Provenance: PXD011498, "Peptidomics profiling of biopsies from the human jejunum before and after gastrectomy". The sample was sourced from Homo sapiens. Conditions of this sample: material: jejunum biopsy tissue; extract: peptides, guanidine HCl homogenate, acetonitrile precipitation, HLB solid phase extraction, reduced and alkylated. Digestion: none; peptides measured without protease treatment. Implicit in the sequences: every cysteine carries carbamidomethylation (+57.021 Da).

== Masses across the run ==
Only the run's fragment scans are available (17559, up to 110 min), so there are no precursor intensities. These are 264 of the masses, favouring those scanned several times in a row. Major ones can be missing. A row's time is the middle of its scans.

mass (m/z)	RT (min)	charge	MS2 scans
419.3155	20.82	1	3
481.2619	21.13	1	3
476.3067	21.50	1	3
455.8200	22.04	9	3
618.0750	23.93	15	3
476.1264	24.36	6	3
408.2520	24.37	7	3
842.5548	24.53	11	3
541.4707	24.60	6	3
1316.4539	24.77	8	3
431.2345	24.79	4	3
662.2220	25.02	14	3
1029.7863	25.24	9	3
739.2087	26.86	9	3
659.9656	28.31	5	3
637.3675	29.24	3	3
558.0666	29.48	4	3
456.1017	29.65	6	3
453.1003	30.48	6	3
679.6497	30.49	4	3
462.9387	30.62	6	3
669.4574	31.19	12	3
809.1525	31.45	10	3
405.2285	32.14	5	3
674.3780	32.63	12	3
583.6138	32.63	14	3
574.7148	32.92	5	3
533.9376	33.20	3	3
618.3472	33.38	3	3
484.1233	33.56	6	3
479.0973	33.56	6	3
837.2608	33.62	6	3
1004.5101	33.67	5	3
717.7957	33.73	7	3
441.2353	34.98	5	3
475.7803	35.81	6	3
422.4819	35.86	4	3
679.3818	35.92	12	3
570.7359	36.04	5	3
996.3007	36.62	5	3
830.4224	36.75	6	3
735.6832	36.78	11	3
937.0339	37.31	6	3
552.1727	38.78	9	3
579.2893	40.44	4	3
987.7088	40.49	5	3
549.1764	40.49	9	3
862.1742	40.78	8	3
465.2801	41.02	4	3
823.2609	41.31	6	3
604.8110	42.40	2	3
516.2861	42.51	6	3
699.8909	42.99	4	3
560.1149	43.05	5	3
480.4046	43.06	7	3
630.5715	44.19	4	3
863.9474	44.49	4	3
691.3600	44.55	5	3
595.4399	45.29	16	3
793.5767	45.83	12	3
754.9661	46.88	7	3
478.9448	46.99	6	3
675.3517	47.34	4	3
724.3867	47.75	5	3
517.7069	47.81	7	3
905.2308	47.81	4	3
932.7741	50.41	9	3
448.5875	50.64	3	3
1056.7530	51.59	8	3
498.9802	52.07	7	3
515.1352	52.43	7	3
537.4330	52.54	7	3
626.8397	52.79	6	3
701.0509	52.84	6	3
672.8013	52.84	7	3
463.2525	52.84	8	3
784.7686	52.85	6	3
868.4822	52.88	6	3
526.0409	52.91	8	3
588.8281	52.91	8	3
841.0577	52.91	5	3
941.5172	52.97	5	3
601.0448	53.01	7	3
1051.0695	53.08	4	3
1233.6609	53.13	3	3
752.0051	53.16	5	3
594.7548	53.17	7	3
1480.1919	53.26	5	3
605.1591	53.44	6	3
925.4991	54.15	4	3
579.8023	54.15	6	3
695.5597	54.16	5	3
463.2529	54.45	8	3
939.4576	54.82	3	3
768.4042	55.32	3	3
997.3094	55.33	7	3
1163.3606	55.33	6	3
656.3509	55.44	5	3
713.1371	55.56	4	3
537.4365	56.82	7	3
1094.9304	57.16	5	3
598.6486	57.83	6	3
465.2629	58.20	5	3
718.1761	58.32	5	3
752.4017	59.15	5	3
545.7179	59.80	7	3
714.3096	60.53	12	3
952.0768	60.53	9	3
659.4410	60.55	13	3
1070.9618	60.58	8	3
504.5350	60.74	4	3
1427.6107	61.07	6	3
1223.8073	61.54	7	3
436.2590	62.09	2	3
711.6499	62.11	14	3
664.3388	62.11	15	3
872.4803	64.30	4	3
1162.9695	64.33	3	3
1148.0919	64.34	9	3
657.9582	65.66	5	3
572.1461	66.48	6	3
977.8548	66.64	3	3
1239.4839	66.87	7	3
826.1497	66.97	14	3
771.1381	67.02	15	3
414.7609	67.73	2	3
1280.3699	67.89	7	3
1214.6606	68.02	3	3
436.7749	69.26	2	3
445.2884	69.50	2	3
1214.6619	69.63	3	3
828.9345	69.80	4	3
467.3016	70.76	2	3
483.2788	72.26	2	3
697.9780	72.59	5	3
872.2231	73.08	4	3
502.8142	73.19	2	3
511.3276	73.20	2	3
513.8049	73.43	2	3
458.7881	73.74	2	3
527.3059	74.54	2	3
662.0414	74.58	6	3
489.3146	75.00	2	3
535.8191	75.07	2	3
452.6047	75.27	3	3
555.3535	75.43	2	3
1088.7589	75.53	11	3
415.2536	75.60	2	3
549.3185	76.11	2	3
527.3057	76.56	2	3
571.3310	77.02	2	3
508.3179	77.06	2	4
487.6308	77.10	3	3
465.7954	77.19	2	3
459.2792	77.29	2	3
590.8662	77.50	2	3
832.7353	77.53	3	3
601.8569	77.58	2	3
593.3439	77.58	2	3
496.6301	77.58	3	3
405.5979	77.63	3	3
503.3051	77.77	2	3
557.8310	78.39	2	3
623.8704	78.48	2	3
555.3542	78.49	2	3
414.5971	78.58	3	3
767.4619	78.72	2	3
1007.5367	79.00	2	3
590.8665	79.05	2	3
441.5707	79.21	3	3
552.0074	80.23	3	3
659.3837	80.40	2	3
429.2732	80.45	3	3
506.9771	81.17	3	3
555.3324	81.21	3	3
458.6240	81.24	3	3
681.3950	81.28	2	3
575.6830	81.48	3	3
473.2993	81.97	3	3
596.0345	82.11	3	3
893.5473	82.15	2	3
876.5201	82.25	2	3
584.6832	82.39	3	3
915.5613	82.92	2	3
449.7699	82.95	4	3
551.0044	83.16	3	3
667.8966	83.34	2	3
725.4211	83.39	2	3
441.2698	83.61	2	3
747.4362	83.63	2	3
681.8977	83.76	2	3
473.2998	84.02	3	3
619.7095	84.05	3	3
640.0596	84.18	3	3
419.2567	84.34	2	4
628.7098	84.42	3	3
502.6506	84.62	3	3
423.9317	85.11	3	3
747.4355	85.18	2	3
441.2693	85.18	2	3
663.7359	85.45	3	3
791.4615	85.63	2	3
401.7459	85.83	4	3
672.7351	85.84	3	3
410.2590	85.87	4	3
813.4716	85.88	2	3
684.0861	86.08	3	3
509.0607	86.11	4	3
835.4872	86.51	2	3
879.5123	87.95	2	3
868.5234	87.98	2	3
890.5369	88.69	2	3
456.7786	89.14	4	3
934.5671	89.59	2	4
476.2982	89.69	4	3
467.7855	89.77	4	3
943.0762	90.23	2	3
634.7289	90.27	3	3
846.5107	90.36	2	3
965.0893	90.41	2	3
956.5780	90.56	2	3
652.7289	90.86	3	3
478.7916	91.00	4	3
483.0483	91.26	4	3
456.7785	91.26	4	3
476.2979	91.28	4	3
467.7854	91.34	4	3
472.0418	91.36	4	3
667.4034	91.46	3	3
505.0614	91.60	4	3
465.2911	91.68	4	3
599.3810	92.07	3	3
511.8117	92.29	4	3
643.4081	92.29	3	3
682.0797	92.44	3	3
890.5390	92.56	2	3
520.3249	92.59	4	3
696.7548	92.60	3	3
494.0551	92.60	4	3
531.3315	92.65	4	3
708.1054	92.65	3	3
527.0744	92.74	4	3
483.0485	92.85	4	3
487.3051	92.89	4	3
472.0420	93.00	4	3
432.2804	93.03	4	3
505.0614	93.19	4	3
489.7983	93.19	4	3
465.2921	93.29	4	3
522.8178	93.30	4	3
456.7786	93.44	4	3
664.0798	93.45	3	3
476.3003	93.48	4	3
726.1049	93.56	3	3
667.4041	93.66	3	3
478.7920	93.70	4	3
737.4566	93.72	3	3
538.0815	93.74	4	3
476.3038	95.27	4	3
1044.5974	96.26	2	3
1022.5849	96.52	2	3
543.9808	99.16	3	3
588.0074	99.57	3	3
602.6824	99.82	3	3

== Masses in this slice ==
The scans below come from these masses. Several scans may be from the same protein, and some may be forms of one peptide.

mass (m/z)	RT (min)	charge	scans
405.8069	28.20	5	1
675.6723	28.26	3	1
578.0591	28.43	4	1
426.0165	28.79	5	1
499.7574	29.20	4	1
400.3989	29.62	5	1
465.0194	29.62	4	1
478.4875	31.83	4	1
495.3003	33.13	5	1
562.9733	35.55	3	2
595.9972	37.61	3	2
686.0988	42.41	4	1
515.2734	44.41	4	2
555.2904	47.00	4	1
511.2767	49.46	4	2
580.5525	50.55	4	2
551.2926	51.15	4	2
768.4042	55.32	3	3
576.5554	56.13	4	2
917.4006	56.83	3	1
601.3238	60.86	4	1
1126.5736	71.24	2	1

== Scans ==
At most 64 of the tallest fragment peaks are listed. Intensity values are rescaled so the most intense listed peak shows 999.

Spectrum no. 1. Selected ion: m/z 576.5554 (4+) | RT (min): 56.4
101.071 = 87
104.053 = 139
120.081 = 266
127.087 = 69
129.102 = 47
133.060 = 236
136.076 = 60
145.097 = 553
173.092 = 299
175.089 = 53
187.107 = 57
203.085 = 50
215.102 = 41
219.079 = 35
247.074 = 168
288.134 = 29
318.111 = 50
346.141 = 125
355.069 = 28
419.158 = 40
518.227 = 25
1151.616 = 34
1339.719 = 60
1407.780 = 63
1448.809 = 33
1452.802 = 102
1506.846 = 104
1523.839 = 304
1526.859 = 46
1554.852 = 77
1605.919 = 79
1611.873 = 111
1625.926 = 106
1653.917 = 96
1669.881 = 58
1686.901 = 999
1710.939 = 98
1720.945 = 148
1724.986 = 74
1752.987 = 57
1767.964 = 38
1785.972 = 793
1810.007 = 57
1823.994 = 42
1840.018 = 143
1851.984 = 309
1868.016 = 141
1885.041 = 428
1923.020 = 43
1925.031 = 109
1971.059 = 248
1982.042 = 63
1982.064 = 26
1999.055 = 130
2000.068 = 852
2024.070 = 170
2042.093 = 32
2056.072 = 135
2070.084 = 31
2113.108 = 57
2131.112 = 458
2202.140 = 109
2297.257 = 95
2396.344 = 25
Match: TAMDVVYALKRQGRTLYGFGG (prob. 99%)
Annotation: imm(Q) (101.07); imm(M) (104.05); imm(F) (120.08); y2 (133.06); imm(Y) (136.08); a2 (145.10); b2 (173.09); int AM-CO (175.09); int DV-CO (187.11); int AM (203.09); int DV (215.10); int MD-CO (219.08); int MD (247.07); int AMD (318.11); int MDV (346.14); b4 (419.16); b5 (518.23); y12 (1339.72); y13 (1452.80); y14 (1523.84); y15-NH3 (1669.88); y15 (1686.90); y16-H2O (1767.96); y16 (1785.97); y17-NH3 (1868.02); y17 (1885.04); y18-H2O (1982.06); y18 (2000.07); b18 (2024.07); y19-H2O (2113.11); y19 (2131.11); y20 (2202.14)

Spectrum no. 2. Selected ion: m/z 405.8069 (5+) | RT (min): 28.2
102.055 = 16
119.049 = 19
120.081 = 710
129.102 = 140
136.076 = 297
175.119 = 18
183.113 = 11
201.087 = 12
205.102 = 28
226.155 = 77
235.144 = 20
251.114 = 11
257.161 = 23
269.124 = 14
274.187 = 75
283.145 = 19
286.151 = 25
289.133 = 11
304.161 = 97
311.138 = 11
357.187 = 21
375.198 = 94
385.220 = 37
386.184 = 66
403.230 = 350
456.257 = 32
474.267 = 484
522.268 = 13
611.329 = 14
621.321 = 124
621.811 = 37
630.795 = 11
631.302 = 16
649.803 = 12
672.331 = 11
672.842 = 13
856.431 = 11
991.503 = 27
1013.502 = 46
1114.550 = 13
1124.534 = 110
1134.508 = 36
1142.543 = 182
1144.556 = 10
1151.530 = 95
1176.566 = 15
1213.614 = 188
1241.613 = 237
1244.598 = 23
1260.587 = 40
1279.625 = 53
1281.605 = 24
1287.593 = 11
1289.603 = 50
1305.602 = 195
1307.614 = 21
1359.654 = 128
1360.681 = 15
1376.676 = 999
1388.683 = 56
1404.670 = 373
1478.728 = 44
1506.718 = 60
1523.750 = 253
Match: PKCPKCNKEVYFAERV (prob. 95%)
Annotation: imm(E) (102.06); imm(F) (120.08); imm(Y) (136.08); int AE (201.09); b2 (226.16); y2-NH3 (257.16); y2 (274.19); int YF-CO (283.15); int ER (286.15); int KC (289.13); int YF (311.14); int AER (357.19); y3-H2O (385.22); b3 (386.18); y3 (403.23); y4-H2O (456.26); y4 (474.27); b5 (611.33); b8 (1013.50); a9 (1114.55); b9-H2O (1124.53); b9 (1142.54); a10 (1213.61); b10 (1241.61); a11 (1376.68); b11 (1404.67)

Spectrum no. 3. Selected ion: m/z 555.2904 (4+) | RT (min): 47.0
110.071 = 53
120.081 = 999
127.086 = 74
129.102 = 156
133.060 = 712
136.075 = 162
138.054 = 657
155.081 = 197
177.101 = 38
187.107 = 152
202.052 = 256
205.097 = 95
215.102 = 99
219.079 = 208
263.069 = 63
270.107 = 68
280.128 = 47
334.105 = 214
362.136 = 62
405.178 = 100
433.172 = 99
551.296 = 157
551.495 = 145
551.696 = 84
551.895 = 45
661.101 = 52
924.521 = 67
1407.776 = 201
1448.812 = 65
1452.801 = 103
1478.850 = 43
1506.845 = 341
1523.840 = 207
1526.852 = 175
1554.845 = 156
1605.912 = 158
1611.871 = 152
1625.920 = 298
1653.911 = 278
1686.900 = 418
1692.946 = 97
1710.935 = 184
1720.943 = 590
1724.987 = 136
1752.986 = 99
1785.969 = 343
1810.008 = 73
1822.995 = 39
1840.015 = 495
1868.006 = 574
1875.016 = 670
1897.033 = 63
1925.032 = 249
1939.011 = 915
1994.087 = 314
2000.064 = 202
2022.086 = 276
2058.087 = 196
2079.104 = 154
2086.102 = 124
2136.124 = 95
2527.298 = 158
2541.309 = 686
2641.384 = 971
Against scan 1, the neutral mass is about 85.06 Da lighter. Shared peaks include scan 1's y2, y13, y14, y15, y16 and y18. Shifted by that mass: that scan's b4 to 334.11 (b3 here), b5 to 433.17 (b4 here), b18 to 1939.01 (b17 here).
Match: AM[+15.9949]DVVYALKRQGRTLYGFGG (prob. 90%)
Annotation: imm(F) (120.08); y2 (133.06); imm(Y) (136.08); b2-CH4SO (155.08); b2 (219.08); b3-CH4SO (270.11); y3 (280.13); b3 (334.11); int M[+15.9949]DV (362.14); a4 (405.18); b4 (433.17); y13 (1452.80); y14 (1523.84); y15 (1686.90); y16 (1785.97); y17-NH3 (1868.01); b17-CH4SO (1875.02); b17 (1939.01); y18 (2000.06); b18-CH4SO (2022.09); b19-CH4SO (2079.10)

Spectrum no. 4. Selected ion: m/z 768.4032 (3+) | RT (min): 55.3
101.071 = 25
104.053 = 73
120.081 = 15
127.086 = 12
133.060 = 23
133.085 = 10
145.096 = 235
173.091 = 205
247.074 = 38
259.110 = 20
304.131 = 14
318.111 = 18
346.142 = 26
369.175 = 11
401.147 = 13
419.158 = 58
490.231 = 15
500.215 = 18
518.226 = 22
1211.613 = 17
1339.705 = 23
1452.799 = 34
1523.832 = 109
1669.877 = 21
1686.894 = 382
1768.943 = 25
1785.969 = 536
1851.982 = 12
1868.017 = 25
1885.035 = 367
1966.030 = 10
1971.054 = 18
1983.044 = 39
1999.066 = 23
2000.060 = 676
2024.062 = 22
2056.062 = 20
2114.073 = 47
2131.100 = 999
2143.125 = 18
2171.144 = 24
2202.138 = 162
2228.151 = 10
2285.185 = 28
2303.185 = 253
The same neutral mass as scan 1, at another charge. The peaks in common include scan 1's y13, y14, y15, y16, y17, y18, y19 and y20.
Match: TAMDVVYALKRQGRTLYGFGG (prob. 99%)
Annotation: imm(Q) (101.07); imm(M) (104.05); imm(F) (120.08); y2 (133.06); a2 (145.10); b2 (173.09); int MD (247.07); b3 (304.13); int AMD (318.11); int MDV (346.14); b4-H2O (401.15); b4 (419.16); a5 (490.23); y5 (500.22); b5 (518.23); y11 (1211.61); y12 (1339.71); y13 (1452.80); y14 (1523.83); y15-NH3 (1669.88); y15 (1686.89); y16-NH3 (1768.94); y16 (1785.97); y17-NH3 (1868.02); y17 (1885.04); y18-NH3 (1983.04); y18 (2000.06); b18 (2024.06); y19-NH3 (2114.07); y19 (2131.10); a19 (2143.13); b19 (2171.14); y20 (2202.14); b20 (2228.15); precursor (2303.19)

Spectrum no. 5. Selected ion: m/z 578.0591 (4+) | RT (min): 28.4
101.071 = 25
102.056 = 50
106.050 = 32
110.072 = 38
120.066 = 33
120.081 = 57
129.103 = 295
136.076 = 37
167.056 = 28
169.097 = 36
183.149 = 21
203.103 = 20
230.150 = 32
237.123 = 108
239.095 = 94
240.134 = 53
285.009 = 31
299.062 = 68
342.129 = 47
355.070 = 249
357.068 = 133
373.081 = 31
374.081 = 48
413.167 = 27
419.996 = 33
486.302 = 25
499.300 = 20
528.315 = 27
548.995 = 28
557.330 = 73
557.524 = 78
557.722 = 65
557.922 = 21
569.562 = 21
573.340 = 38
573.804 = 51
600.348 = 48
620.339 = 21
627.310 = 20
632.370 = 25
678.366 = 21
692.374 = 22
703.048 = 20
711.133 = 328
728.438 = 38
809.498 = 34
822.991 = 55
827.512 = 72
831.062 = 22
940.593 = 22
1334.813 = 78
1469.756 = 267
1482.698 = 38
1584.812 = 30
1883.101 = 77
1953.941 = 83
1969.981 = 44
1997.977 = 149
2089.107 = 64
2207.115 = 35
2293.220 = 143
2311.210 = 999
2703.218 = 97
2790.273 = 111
Match: RLTQTKVIDQDGDNFKTKTT (prob. 90%)
Annotation: imm(Q) (101.07); y1-H2O (102.06); y1 (120.07); imm(F) (120.08); y2-H2O (203.10); b4 (499.30); b9²⁺ (528.32); precursor-NH3⁴⁺ (573.80); b5 (600.35); b12²⁺ (678.37); b6 (728.44); b7-H2O (809.50); b7 (827.51); b8 (940.59); y13 (1482.70); b14 (1584.81); b18 (2089.11)

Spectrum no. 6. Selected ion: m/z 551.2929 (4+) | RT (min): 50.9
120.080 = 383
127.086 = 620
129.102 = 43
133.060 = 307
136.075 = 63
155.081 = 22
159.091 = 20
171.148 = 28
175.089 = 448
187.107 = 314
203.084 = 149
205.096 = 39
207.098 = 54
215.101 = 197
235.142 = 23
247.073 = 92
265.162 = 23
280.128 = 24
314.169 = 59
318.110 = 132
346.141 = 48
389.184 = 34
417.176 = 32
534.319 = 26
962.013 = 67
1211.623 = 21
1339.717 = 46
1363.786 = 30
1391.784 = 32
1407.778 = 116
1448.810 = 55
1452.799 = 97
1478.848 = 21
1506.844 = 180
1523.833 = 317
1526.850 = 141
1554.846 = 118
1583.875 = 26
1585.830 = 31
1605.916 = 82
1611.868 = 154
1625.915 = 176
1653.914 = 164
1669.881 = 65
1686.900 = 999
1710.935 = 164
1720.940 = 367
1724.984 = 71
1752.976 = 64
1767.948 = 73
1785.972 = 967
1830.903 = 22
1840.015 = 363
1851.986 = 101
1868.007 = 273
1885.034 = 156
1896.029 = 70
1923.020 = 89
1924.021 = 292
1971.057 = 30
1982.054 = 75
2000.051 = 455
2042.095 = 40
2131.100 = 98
Compared with scan 3, the neutral mass is about 15.99 Da lighter. Recurring here: scan 3's y2, y3, y13, y14, y15, y16 and y18. Shifted by that mass: scan 3's b2 to 203.08, b3 to 318.11, b4 to 417.18, b17 to 1923.02.
Match: AMDVVYALKRQGRTLYGFGG (prob. 99%)
Annotation: imm(F) (120.08); y2 (133.06); imm(Y) (136.08); a2 (175.09); int DV-CO (187.11); b2 (203.08); int GF (205.10); int DV (215.10); int MD (247.07); y3 (280.13); int DVV (314.17); b3 (318.11); int MDV (346.14); a4 (389.18); b4 (417.18); b17²⁺ (962.01); y11 (1211.62); y12 (1339.72); y13 (1452.80); y14 (1523.83); y15-NH3 (1669.88); y15 (1686.90); y16-H2O (1767.95); y16 (1785.97); y17-NH3 (1868.01); y17 (1885.03); b17 (1923.02); y18-H2O (1982.05); y18 (2000.05); y19 (2131.10)

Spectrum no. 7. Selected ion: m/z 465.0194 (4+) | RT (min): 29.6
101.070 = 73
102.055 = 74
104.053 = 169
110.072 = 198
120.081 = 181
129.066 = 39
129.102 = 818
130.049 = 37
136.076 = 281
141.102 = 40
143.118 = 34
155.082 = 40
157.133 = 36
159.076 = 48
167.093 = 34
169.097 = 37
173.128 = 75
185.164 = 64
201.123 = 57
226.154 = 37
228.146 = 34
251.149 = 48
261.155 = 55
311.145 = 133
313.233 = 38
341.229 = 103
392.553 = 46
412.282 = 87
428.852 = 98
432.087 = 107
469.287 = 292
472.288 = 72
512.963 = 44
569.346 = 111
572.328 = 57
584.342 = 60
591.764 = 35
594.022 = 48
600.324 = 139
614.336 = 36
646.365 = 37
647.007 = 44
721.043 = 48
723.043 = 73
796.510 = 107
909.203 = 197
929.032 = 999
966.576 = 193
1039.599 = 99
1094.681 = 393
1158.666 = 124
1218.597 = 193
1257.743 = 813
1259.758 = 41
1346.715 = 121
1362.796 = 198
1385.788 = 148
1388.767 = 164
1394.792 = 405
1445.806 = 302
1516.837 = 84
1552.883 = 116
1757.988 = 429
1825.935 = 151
Match: RAIAGMYKQRLPPRTV (prob. 99%)
Annotation: imm(Q) (101.07); imm(M) (104.05); imm(Y) (136.08); y2-H2O (201.12); b2 (228.15); a3 (313.23); b3 (341.23); b10³⁺ (392.55); b5 (469.29); y4 (472.29); y5 (569.35); b6 (600.32); precursor²⁺ (929.03); y8 (966.58); y9 (1094.68); y10 (1257.74); b12 (1385.79); y11 (1388.77); y12 (1445.81); y13 (1516.84)

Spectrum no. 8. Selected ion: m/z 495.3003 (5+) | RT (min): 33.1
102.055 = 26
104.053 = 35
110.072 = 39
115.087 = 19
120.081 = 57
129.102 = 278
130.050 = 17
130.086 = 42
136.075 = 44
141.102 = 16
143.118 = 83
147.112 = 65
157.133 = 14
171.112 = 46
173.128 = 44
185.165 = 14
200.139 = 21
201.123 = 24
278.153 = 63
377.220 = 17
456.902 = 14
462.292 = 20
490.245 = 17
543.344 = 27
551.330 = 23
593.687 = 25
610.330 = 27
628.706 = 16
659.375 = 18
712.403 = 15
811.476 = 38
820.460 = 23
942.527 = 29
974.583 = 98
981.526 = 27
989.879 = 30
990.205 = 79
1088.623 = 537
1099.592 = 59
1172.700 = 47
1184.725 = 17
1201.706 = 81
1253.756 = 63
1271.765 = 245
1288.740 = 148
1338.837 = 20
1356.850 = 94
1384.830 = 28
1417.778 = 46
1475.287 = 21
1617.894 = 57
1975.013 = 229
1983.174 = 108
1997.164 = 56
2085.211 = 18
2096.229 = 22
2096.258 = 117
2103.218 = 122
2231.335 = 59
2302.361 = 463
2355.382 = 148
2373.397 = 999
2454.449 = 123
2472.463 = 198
Match: VAAKKTKKSLESINSRLQLVMK (prob. 99%)
Annotation: imm(E) (102.06); imm(M) (104.05); y1-H2O (129.10); y1-NH3 (130.09); a2 (143.12); y1 (147.11); b2 (171.11); int SL-CO (173.13); int AK (200.14); int SL (201.12); y2 (278.15); y3 (377.22); b13³⁺ (462.29); y8 (974.58); y9 (1088.62); b11 (1184.73); y10 (1201.71); b12-H2O (1253.76); b12 (1271.77); y11 (1288.74); y12 (1417.78); y14 (1617.89); b18 (1983.17); y18-H2O (2085.21); b19 (2096.26); y18 (2103.22); y19 (2231.34); y20 (2302.36); y21-H2O (2355.38); y21 (2373.40); precursor (2472.46)

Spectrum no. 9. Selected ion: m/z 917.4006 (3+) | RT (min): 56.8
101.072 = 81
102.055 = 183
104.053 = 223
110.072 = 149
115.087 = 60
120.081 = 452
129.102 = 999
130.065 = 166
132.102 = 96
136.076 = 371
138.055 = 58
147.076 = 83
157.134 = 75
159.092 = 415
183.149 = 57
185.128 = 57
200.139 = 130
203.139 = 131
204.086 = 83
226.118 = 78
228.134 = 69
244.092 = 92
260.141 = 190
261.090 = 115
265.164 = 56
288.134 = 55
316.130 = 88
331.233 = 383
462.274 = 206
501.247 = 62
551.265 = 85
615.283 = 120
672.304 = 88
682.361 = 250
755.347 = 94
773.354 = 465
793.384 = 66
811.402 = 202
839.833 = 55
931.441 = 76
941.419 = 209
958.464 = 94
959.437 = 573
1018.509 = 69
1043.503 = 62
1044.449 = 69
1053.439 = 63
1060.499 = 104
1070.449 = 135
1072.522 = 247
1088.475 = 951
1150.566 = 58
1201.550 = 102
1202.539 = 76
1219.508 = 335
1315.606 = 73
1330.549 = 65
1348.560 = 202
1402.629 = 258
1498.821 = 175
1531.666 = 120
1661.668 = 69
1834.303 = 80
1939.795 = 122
Match: TRDQNGTWEMESNENFEGYMKAL (prob. 99%)
Annotation: imm(Q) (101.07); imm(E) (102.06); imm(M) (104.05); imm(F) (120.08); y1 (132.10); imm(Y) (136.08); imm(W) (159.09); y2-H2O (185.13); int KA (200.14); y2 (203.14); int DQ (244.09); int MK (260.14); int EM (261.09); int TW (288.13); int WE (316.13); y3 (331.23); y4 (462.27); b4 (501.25); b5 (615.28); b6 (672.30); y6 (682.36); b7-H2O (755.35); b7 (773.35); y7-H2O (793.38); y7 (811.40); b14²⁺ (839.83); a8 (931.44); b8-H2O (941.42); y8 (958.46); b8 (959.44); b9-H2O (1070.45); y9 (1072.52); b9 (1088.48); y10 (1201.55); b10 (1219.51); y11 (1315.61); b11-H2O (1330.55); b11 (1348.56); y12 (1402.63); y13 (1531.67); b14-NH3 (1661.67); b16 (1939.80)

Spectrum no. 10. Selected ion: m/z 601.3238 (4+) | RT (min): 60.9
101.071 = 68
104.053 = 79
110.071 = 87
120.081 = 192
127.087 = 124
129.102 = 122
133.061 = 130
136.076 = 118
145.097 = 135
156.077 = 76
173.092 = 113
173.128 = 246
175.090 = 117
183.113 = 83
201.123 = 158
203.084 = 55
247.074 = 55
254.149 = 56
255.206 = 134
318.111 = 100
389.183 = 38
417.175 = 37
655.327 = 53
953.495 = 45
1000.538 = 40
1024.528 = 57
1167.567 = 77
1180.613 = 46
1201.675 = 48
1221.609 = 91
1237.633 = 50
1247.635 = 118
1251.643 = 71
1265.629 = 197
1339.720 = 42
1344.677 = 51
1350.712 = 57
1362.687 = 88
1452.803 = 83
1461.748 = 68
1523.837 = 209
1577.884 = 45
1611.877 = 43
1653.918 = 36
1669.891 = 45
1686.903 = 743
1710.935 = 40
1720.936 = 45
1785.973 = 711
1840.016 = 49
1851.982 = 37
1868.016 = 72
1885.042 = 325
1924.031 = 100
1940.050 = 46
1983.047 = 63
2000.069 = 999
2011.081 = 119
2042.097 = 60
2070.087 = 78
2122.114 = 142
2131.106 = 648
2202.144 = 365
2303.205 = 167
Compared with scan 1, this peptide measures about 99.07 Da heavier. The peaks in common include scan 1's y13, y14, y15, y16, y17, y18, y19 and y20.
Match: VTAMDVVYALKRQGRTLYGFGG (prob. 99%)
Annotation: imm(Q) (101.07); imm(M) (104.05); imm(F) (120.08); y2 (133.06); imm(Y) (136.08); int TA-CO (145.10); int TA (173.09); a2 (173.13); int AM-CO (175.09); b2-H2O (183.11); b2 (201.12); int AM (203.08); int MD (247.07); b3-H2O (254.15); int AMD (318.11); y18²⁺ (1000.54); y12 (1339.72); y13 (1452.80); y14 (1523.84); y15-NH3 (1669.89); y15 (1686.90); y16 (1785.97); y17-NH3 (1868.02); y17 (1885.04); y18-NH3 (1983.05); y18 (2000.07); y19 (2131.11); y20 (2202.14); y21 (2303.21)

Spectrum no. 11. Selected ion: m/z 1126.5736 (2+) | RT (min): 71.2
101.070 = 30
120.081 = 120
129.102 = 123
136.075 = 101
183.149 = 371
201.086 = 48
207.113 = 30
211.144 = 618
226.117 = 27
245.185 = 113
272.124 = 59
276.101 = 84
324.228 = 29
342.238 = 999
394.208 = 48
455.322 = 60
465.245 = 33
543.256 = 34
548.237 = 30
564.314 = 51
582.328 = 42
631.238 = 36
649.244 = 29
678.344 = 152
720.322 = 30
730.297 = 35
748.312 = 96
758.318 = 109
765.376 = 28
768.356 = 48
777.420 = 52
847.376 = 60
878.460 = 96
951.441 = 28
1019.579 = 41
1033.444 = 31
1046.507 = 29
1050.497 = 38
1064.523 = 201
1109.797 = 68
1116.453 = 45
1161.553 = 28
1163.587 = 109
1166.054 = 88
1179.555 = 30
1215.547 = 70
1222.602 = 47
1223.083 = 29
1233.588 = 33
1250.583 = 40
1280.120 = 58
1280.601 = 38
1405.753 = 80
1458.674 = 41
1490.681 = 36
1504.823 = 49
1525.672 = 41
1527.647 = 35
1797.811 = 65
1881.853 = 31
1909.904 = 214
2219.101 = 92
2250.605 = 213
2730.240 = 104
Match: AEAFDDVVGETVGKTDYIPLL (prob. 99%)
Annotation: imm(F) (120.08); imm(Y) (136.08); b2 (201.09); y2 (245.19); b3 (272.12); y3-H2O (324.23); y3 (342.24); y4 (455.32); b6-H2O (631.24); b6 (649.24); a7 (720.32); b7-H2O (730.30); b7 (748.31); b8 (847.38); y9 (1019.58); b10 (1033.44); b12-H2O (1215.55); y13 (1405.75); y14 (1504.82); b17 (1797.81)

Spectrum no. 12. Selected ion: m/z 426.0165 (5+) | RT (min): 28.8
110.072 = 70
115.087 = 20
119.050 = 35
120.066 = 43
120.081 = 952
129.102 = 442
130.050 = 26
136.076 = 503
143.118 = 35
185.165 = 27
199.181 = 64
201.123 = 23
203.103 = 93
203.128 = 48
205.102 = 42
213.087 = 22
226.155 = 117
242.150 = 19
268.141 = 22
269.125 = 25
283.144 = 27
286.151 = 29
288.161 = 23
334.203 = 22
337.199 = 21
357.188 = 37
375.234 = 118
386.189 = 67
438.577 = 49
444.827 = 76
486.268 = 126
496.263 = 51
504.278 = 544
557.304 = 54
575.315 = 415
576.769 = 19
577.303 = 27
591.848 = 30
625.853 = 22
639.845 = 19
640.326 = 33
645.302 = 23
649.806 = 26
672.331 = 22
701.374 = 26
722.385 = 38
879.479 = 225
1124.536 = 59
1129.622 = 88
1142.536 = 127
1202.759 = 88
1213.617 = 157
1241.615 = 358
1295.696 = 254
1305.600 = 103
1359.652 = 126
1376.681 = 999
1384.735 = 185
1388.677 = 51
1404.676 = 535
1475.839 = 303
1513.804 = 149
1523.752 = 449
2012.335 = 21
Against scan 2, the neutral mass is about 101.05 Da heavier. Recurring here: scan 2's b2, b3, b9, b10 and b11. Shifted by that mass: scan 2's y2 to 375.23 (y3 here), y3 to 504.28 (y4 here), y4 to 575.32 (y5 here).
Match: PKCPKCNKEVYFAERVT (prob. 90%); else KPCPKCNKEVYFAERVT (prob. 5%)
Annotation, assuming the first: y1 (120.07); imm(F) (120.08); imm(Y) (136.08); y2-H2O (201.12); b2 (226.16); int ER-H2O (268.14); int ER (286.15); y5²⁺ (288.16); int AER (357.19); y3 (375.23); b3 (386.19); y4-H2O (486.27); y4 (504.28); y5-H2O (557.30); y5 (575.32); y6 (722.39); b9-H2O (1124.54); b9 (1142.54); a10 (1213.62); b10 (1241.62); a11 (1376.68); b11 (1404.68)

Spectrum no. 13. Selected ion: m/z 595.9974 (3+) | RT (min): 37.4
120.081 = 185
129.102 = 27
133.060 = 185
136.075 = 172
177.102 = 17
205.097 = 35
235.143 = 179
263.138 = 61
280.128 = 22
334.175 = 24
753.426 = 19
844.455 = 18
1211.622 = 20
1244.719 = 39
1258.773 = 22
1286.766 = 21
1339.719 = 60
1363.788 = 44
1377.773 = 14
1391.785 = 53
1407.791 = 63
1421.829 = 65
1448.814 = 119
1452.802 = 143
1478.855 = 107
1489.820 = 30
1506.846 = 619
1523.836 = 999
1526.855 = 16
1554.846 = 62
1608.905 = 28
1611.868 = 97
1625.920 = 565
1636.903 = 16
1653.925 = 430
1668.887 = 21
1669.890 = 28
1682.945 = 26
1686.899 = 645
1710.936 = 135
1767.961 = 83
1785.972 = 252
Compared with scan 6, the neutral mass is about 416.17 Da lighter. Recurring here: scan 6's y2, y3, y11, y12, y13, y14 and y15. Shifted by that mass: that scan's b17 to 1506.85 (b13 here).
Match: VYALKRQGRTLYGFGG (prob. 99%)
Annotation: imm(F) (120.08); y2 (133.06); imm(Y) (136.08); int GF-CO (177.10); int GF (205.10); a2 (235.14); b2 (263.14); y3 (280.13); b3 (334.18); y11 (1211.62); a11 (1258.77); b11 (1286.77); y12 (1339.72); y13 (1452.80); a13 (1478.86); b13-NH3 (1489.82); b13 (1506.85); y14 (1523.84); a14 (1625.92); b14-NH3 (1636.90); b14 (1653.93); y15-H2O (1668.89); y15-H2O iso1 (1669.89); a15 (1682.95); y15 (1686.90); b15 (1710.94); precursor (1785.97)

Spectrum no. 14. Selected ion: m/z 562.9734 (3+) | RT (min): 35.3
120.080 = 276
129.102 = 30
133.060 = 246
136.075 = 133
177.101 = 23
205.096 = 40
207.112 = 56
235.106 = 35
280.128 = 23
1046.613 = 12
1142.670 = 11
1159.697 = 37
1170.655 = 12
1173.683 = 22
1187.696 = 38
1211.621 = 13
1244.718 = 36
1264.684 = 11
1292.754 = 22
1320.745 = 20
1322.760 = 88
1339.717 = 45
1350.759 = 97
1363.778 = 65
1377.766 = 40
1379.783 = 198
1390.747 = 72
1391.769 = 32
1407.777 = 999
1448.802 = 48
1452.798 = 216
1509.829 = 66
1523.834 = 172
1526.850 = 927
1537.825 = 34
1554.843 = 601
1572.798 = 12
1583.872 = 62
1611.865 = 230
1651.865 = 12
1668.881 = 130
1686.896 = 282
Relative to scan 13, this peptide measures about 99.07 Da lighter. Shared peaks include scan 13's y2, y3, y11, y12, y13 and y14. Shifted by that mass: that scan's b3 to 235.11 (b2 here), b11 to 1187.70 (b10 here), b13 to 1407.78 (b12 here), b14 to 1554.84 (b13 here), b15 to 1611.87 (b14 here).
Match: YALKRQGRTLYGFGG (prob. 99%)
Annotation: imm(F) (120.08); y2 (133.06); imm(Y) (136.08); int GF-CO (177.10); int GF (205.10); a2 (207.11); b2 (235.11); y3 (280.13); a10 (1159.70); b10 (1187.70); y11 (1211.62); a11 (1322.76); y12 (1339.72); b11 (1350.76); a12 (1379.78); b12-NH3 (1390.75); b12 (1407.78); y13 (1452.80); y14 (1523.83); a13 (1526.85); b13-NH3 (1537.83); b13 (1554.84); a14 (1583.87); b14 (1611.87); precursor (1686.90)

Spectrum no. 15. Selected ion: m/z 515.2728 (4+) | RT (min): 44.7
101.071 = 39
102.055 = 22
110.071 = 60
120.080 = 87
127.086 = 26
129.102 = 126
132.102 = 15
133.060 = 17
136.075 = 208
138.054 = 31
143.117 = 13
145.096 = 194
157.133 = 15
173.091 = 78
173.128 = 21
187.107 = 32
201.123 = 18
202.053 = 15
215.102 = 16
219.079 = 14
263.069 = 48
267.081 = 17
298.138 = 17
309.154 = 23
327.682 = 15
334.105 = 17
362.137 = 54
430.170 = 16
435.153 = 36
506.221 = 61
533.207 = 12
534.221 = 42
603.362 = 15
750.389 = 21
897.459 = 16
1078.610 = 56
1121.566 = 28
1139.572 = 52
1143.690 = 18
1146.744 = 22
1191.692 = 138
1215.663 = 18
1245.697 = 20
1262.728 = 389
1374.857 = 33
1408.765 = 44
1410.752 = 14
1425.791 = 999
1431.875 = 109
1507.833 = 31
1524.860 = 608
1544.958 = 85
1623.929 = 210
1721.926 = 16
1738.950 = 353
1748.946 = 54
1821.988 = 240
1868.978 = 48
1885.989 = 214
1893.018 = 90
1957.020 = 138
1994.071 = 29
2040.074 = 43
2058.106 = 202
Compared with scan 4, this peptide measures about 245.13 Da lighter. The peaks in common include that scan's b2. Moved by the same mass: scan 4's y19 to 1885.99 (y16 here), y20 to 1957.02 (y17 here).
Match: TAM[+15.9949]DVVYALKRQGRTLYG (prob. 90%)
Annotation: imm(Q) (101.07); imm(Y) (136.08); a2 (145.10); b2 (173.09); int DV-CO (187.11); int DV (215.10); int AM[+15.9949] (219.08); int M[+15.9949]D (263.07); int AM[+15.9949]D (334.11); int M[+15.9949]DV (362.14); b4 (435.15); b5 (534.22); y9 (1078.61); y10 (1191.69); y11-NH3 (1245.70); y11 (1262.73); y12-NH3 (1408.77); y12 (1425.79); y13-NH3 (1507.83); y13 (1524.86); y14 (1623.93); y15-NH3 (1721.93); y15 (1738.95); y16-CH4SO (1821.99); y16-NH3 (1868.98); y16 (1885.99); y17-CH4SO (1893.02); y17 (1957.02)

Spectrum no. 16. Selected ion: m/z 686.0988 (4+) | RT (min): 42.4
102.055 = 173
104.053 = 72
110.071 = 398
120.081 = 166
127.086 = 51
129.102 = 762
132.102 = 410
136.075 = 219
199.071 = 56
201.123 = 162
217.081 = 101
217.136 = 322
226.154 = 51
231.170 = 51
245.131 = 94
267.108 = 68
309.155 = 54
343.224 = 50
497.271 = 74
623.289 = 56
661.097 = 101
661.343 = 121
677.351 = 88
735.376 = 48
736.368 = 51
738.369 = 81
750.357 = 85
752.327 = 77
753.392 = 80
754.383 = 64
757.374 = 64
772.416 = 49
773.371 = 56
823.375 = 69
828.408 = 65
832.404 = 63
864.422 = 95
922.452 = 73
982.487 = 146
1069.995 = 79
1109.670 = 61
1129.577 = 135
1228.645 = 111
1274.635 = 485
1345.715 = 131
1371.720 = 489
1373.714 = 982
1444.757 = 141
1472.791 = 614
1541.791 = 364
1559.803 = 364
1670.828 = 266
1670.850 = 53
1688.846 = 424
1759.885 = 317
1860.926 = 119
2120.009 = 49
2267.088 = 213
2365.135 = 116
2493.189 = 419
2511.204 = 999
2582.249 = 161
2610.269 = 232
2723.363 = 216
Match: MIKTIETRDGEVVSEATQQQHEVL (prob. 99%)
Annotation: imm(E) (102.06); imm(M) (104.05); imm(H) (110.07); y1 (132.10); int SE-H2O (199.07); int SE (217.08); a2 (217.14); y2 (231.17); b2 (245.13); int HE (267.11); y4 (497.27); y6-H2O (735.38); y6 (753.39); y7-NH3 (864.42); b17-NH3²⁺ (922.45); y8 (982.49); b11 (1274.64); a12 (1345.72); b12 (1373.71); b14-H2O (1541.79); b14 (1559.80); b15-H2O (1670.85); b15 (1688.85); b16 (1759.89); b17 (1860.93); b21-NH3 (2365.14); b22-H2O (2493.19); b22 (2511.20); b23 (2610.27)

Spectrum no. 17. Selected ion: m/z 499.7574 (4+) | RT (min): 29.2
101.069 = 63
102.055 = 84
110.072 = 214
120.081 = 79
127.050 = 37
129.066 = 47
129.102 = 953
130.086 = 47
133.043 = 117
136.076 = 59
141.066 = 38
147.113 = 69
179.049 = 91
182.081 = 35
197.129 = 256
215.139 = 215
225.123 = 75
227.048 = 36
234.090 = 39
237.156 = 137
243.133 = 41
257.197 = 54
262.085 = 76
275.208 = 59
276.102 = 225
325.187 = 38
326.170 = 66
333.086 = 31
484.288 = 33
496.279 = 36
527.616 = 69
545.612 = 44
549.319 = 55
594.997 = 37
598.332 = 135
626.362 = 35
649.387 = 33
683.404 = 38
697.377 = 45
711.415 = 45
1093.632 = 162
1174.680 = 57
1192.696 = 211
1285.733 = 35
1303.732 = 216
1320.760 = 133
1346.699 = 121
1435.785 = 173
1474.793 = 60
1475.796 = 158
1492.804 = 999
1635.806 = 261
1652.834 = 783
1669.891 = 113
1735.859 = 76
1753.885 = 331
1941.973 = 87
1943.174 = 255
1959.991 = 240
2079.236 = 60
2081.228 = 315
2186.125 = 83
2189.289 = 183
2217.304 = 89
Match: ELTCGDQVCRQVFKKK (prob. 99%)
Annotation: imm(Q) (101.07); a1 (102.06); imm(F) (120.08); y1-H2O (129.10); y1-NH3 (130.09); imm(C(cam)) (133.04); y1 (147.11); a2 (215.14); b2-H2O (225.12); int TC-CO (234.09); b2 (243.13); y2-H2O (257.20); int TC (262.09); y2 (275.21); b3-H2O (326.17); int CGD (333.09); y8 (1093.63); y9 (1192.70); y10-NH3 (1303.73); y10 (1320.76); y11 (1435.79); y12-H2O (1474.79); y12 (1492.80); y13-NH3 (1635.81); y13 (1652.83); y14-H2O (1735.86); y14 (1753.89)

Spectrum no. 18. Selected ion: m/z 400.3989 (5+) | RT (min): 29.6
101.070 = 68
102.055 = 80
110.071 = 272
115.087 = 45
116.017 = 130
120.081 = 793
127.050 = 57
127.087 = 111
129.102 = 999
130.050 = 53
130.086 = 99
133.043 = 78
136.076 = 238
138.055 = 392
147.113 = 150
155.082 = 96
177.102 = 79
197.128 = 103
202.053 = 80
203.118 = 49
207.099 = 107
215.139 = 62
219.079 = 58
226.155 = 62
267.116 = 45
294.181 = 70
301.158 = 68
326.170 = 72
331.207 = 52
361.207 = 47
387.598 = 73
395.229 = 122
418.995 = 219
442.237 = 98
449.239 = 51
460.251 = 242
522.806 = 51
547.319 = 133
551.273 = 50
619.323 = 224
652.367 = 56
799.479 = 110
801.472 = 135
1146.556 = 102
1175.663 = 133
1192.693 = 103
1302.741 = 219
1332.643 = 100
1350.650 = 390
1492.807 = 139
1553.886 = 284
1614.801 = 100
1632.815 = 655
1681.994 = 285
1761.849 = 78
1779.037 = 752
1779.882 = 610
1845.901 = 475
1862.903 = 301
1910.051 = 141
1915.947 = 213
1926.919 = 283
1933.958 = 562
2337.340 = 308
Match: AM[+15.9949]FGPKGFGRGGAESHTFK (prob. 99%)
Annotation: imm(E) (102.06); imm(H) (110.07); imm(F) (120.08); y1-H2O (129.10); y1-NH3 (130.09); y1 (147.11); b2-CH4SO (155.08); b2 (219.08); y2 (294.18); y5-H2O²⁺ (301.16); precursor-CH4SO⁵⁺ (387.60); y3 (395.23); y5 (619.32); y11 (1146.56); y13-H2O (1332.64); y13 (1350.65); y16-H2O (1614.80); y16 (1632.82); y17-H2O (1761.85); y17 (1779.88); y18 (1926.92)

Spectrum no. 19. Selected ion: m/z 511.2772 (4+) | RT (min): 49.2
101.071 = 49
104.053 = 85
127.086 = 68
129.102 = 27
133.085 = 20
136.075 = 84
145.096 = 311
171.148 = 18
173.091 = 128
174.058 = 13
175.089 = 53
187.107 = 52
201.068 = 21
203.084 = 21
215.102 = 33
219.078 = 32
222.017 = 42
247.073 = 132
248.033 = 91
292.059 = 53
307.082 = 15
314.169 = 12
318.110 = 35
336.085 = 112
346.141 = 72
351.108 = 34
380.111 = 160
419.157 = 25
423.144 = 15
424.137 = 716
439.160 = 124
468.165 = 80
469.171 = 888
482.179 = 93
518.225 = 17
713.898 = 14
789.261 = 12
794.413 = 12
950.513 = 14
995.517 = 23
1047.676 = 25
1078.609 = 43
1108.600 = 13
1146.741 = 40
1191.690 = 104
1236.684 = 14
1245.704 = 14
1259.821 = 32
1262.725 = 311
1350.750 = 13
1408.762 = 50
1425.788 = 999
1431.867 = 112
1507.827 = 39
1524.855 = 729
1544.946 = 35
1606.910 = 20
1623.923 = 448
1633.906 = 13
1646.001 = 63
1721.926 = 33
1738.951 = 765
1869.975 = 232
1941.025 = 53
Relative to scan 15, this peptide measures about 15.98 Da lighter. Recurring here: that scan's b2, y9, y10, y11, y12, y13, y14 and y15. Moved by the same mass: scan 15's y16 to 1869.98, y17 to 1941.03.
Match: TAMDVVYALKRQGRTLYG (prob. 99%)
Annotation: imm(Q) (101.07); imm(M) (104.05); imm(Y) (136.08); a2 (145.10); b2 (173.09); int AM-CO (175.09); int DV-CO (187.11); int AM (203.08); int DV (215.10); int MD-CO (219.08); int MD (247.07); int DVV (314.17); int AMD (318.11); int MDV (346.14); b4 (419.16); b5 (518.23); y7 (794.41); y8 (950.51); y9 (1078.61); y10 (1191.69); y11-NH3 (1245.70); y11 (1262.73); y12-NH3 (1408.76); y12 (1425.79); y13-NH3 (1507.83); y13 (1524.86); y14-NH3 (1606.91); y14 (1623.92); y15-NH3 (1721.93); y15 (1738.95); y16 (1869.98); y17 (1941.03)

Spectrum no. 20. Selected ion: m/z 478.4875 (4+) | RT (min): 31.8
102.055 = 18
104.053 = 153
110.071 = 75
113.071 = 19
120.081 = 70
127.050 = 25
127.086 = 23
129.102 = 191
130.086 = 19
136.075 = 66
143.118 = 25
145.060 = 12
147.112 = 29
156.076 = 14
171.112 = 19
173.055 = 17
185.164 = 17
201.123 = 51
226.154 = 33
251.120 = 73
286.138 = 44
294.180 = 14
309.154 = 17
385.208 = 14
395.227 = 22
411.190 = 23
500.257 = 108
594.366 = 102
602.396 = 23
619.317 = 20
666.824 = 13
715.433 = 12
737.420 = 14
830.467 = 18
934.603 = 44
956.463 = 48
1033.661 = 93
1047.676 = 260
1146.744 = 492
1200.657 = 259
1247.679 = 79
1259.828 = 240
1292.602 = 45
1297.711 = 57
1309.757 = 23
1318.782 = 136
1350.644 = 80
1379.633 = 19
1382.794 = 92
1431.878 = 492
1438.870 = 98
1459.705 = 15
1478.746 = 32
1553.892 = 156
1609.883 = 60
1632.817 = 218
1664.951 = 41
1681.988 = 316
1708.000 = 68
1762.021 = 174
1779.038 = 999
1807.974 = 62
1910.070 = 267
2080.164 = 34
Relative to scan 18, the neutral mass is about 87.04 Da lighter. Shared peaks include scan 18's y1, y2, y3, y5, y13 and y16.
Match: MFGPKGFGRGGAESHTFK (prob. 90%)
Annotation: imm(E) (102.06); imm(M) (104.05); imm(H) (110.07); imm(F) (120.08); y1-H2O (129.10); y1-NH3 (130.09); y1 (147.11); a2 (251.12); y2 (294.18); y3 (395.23); y5 (619.32); y13-H2O²⁺ (666.82); b13 (1292.60); y13 (1350.64); b14 (1379.63); y14 (1478.75); y16 (1632.82)

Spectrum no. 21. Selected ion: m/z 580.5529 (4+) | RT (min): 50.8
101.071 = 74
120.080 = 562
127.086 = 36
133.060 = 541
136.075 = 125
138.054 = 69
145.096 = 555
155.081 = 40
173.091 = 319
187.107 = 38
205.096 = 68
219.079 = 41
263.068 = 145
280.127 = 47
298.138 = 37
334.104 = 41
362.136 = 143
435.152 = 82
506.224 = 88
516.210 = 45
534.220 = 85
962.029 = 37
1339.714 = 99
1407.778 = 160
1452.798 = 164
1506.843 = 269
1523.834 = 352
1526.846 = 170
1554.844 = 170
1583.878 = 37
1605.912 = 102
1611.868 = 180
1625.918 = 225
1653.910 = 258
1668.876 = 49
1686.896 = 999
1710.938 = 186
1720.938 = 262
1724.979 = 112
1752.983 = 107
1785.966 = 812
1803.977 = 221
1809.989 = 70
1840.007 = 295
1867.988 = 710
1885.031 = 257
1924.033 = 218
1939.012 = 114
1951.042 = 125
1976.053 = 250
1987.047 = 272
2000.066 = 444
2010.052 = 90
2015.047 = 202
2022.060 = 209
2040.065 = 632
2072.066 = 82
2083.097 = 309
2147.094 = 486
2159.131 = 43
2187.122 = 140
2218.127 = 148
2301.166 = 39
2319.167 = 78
Compared with scan 1, the neutral mass is about 15.99 Da heavier. The peaks in common include that scan's y2, y12, y13, y14, y15, y16, y17 and y18. Shifted by that mass: that scan's b4 to 435.15, b5 to 534.22, b18 to 2040.07, y19 to 2147.09, y20 to 2218.13.
Match: TAM[+15.9949]DVVYALKRQGRTLYGFGG (prob. 99%)
Annotation: imm(Q) (101.07); imm(F) (120.08); y2 (133.06); imm(Y) (136.08); a2 (145.10); b2-H2O (155.08); b2 (173.09); int GF (205.10); int AM[+15.9949] (219.08); int M[+15.9949]D (263.07); y3 (280.13); int AM[+15.9949]D (334.10); int M[+15.9949]DV (362.14); b4 (435.15); a5 (506.22); b5-H2O (516.21); b5 (534.22); y12 (1339.71); y13 (1452.80); y14 (1523.83); y15-H2O (1668.88); y15 (1686.90); y16 (1785.97); y17 (1885.03); b18-CH4SO (1976.05); y18 (2000.07); b18-H2O (2022.06); b18 (2040.07); y19-CH4SO (2083.10); y19 (2147.09); a19 (2159.13); b19 (2187.12); y20 (2218.13); precursor (2319.17)

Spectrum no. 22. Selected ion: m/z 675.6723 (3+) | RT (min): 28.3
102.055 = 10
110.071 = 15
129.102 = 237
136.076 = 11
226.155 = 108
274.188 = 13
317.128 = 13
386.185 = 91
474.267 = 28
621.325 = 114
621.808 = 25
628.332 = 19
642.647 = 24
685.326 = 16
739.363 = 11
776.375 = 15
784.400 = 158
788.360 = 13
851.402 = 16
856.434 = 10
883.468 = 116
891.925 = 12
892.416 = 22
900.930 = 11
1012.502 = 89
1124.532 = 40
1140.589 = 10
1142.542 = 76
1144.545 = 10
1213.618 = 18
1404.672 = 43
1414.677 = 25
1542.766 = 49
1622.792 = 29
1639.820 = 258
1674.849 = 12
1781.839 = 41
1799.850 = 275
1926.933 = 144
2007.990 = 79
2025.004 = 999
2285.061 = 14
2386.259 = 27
The same neutral mass as scan 2, at another charge and at about the same time. Recurring here: scan 2's b2, b3, b9, b11, y2 and y4.
Match: PKCPKCNKEVYFAERV (prob. 99%)
Annotation: imm(E) (102.06); imm(Y) (136.08); b2 (226.16); y2 (274.19); b3 (386.19); y4 (474.27); b12²⁺ (776.38); y6 (784.40); y7 (883.47); y14-NH3²⁺ (891.93); y8 (1012.50); b9-H2O (1124.53); y9 (1140.59); b9 (1142.54); b11 (1404.67); y11 (1414.68); y12 (1542.77); b13 (1622.79); y13 (1639.82); y14-H2O (1781.84); y14 (1799.85); precursor (2025.00)

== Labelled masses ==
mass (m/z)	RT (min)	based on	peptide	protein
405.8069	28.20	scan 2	PKCPKCNKEVYFAERV	CRIP1
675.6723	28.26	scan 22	PKCPKCNKEVYFAERV	CRIP1
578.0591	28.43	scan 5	RLTQTKVIDQDGDNFKTKTT	RBP2
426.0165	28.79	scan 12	PKCPKCNKEVYFAERVT	CRIP1
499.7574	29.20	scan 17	ELTCGDQVCRQVFKKK	RBP2
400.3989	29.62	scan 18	AM[+15.9949]FGPKGFGRGGAESHTFK	CRIP1
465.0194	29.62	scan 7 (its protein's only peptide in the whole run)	RAIAGMYKQRLPPRTV	PRRC1 (rests on one peptide)
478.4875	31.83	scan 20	MFGPKGFGRGGAESHTFK	CRIP1
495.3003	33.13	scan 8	VAAKKTKKSLESINSRLQLVMK	RPL30
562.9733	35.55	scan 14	YALKRQGRTLYGFGG	H4C1
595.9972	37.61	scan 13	VYALKRQGRTLYGFGG	H4C1
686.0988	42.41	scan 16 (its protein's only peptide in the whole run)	MIKTIETRDGEVVSEATQQQHEVL	DES (rests on one peptide)
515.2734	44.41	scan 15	TAM[+15.9949]DVVYALKRQGRTLYG	H4C1
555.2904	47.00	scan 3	AM[+15.9949]DVVYALKRQGRTLYGFGG	H4C1
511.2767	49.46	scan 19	TAMDVVYALKRQGRTLYG	H4C1
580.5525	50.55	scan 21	TAM[+15.9949]DVVYALKRQGRTLYGFGG	H4C1
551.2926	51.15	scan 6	AMDVVYALKRQGRTLYGFGG	H4C1
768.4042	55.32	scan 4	TAMDVVYALKRQGRTLYGFGG	H4C1
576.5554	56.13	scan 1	TAMDVVYALKRQGRTLYGFGG	H4C1
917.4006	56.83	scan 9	TRDQNGTWEMESNENFEGYMKAL	RBP2
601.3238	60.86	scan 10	VTAMDVVYALKRQGRTLYGFGG	H4C1
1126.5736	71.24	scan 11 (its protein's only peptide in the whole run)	AEAFDDVVGETVGKTDYIPLL	MAP4 (rests on one peptide)

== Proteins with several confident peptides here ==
- Scans 1, 3, 4, 6, 10, 13, 14, 15, 19 and 21: 6 peptides of Histone H4 (H4C1, P62805). These scans cover residues 82-103 of its 103 residues.
- Scans 2, 12, 18, 20 and 22: 4 peptides of Cysteine-rich protein 1 (CRIP1, P50238). These scans cover residues 2-18 and 59-77 of its 77 residues.
- Scans 5, 9 and 17: 3 peptides of Retinol-binding protein 2 (RBP2, P50120). These scans cover residues 2-24, 36-55 and 119-134 of its 134 residues.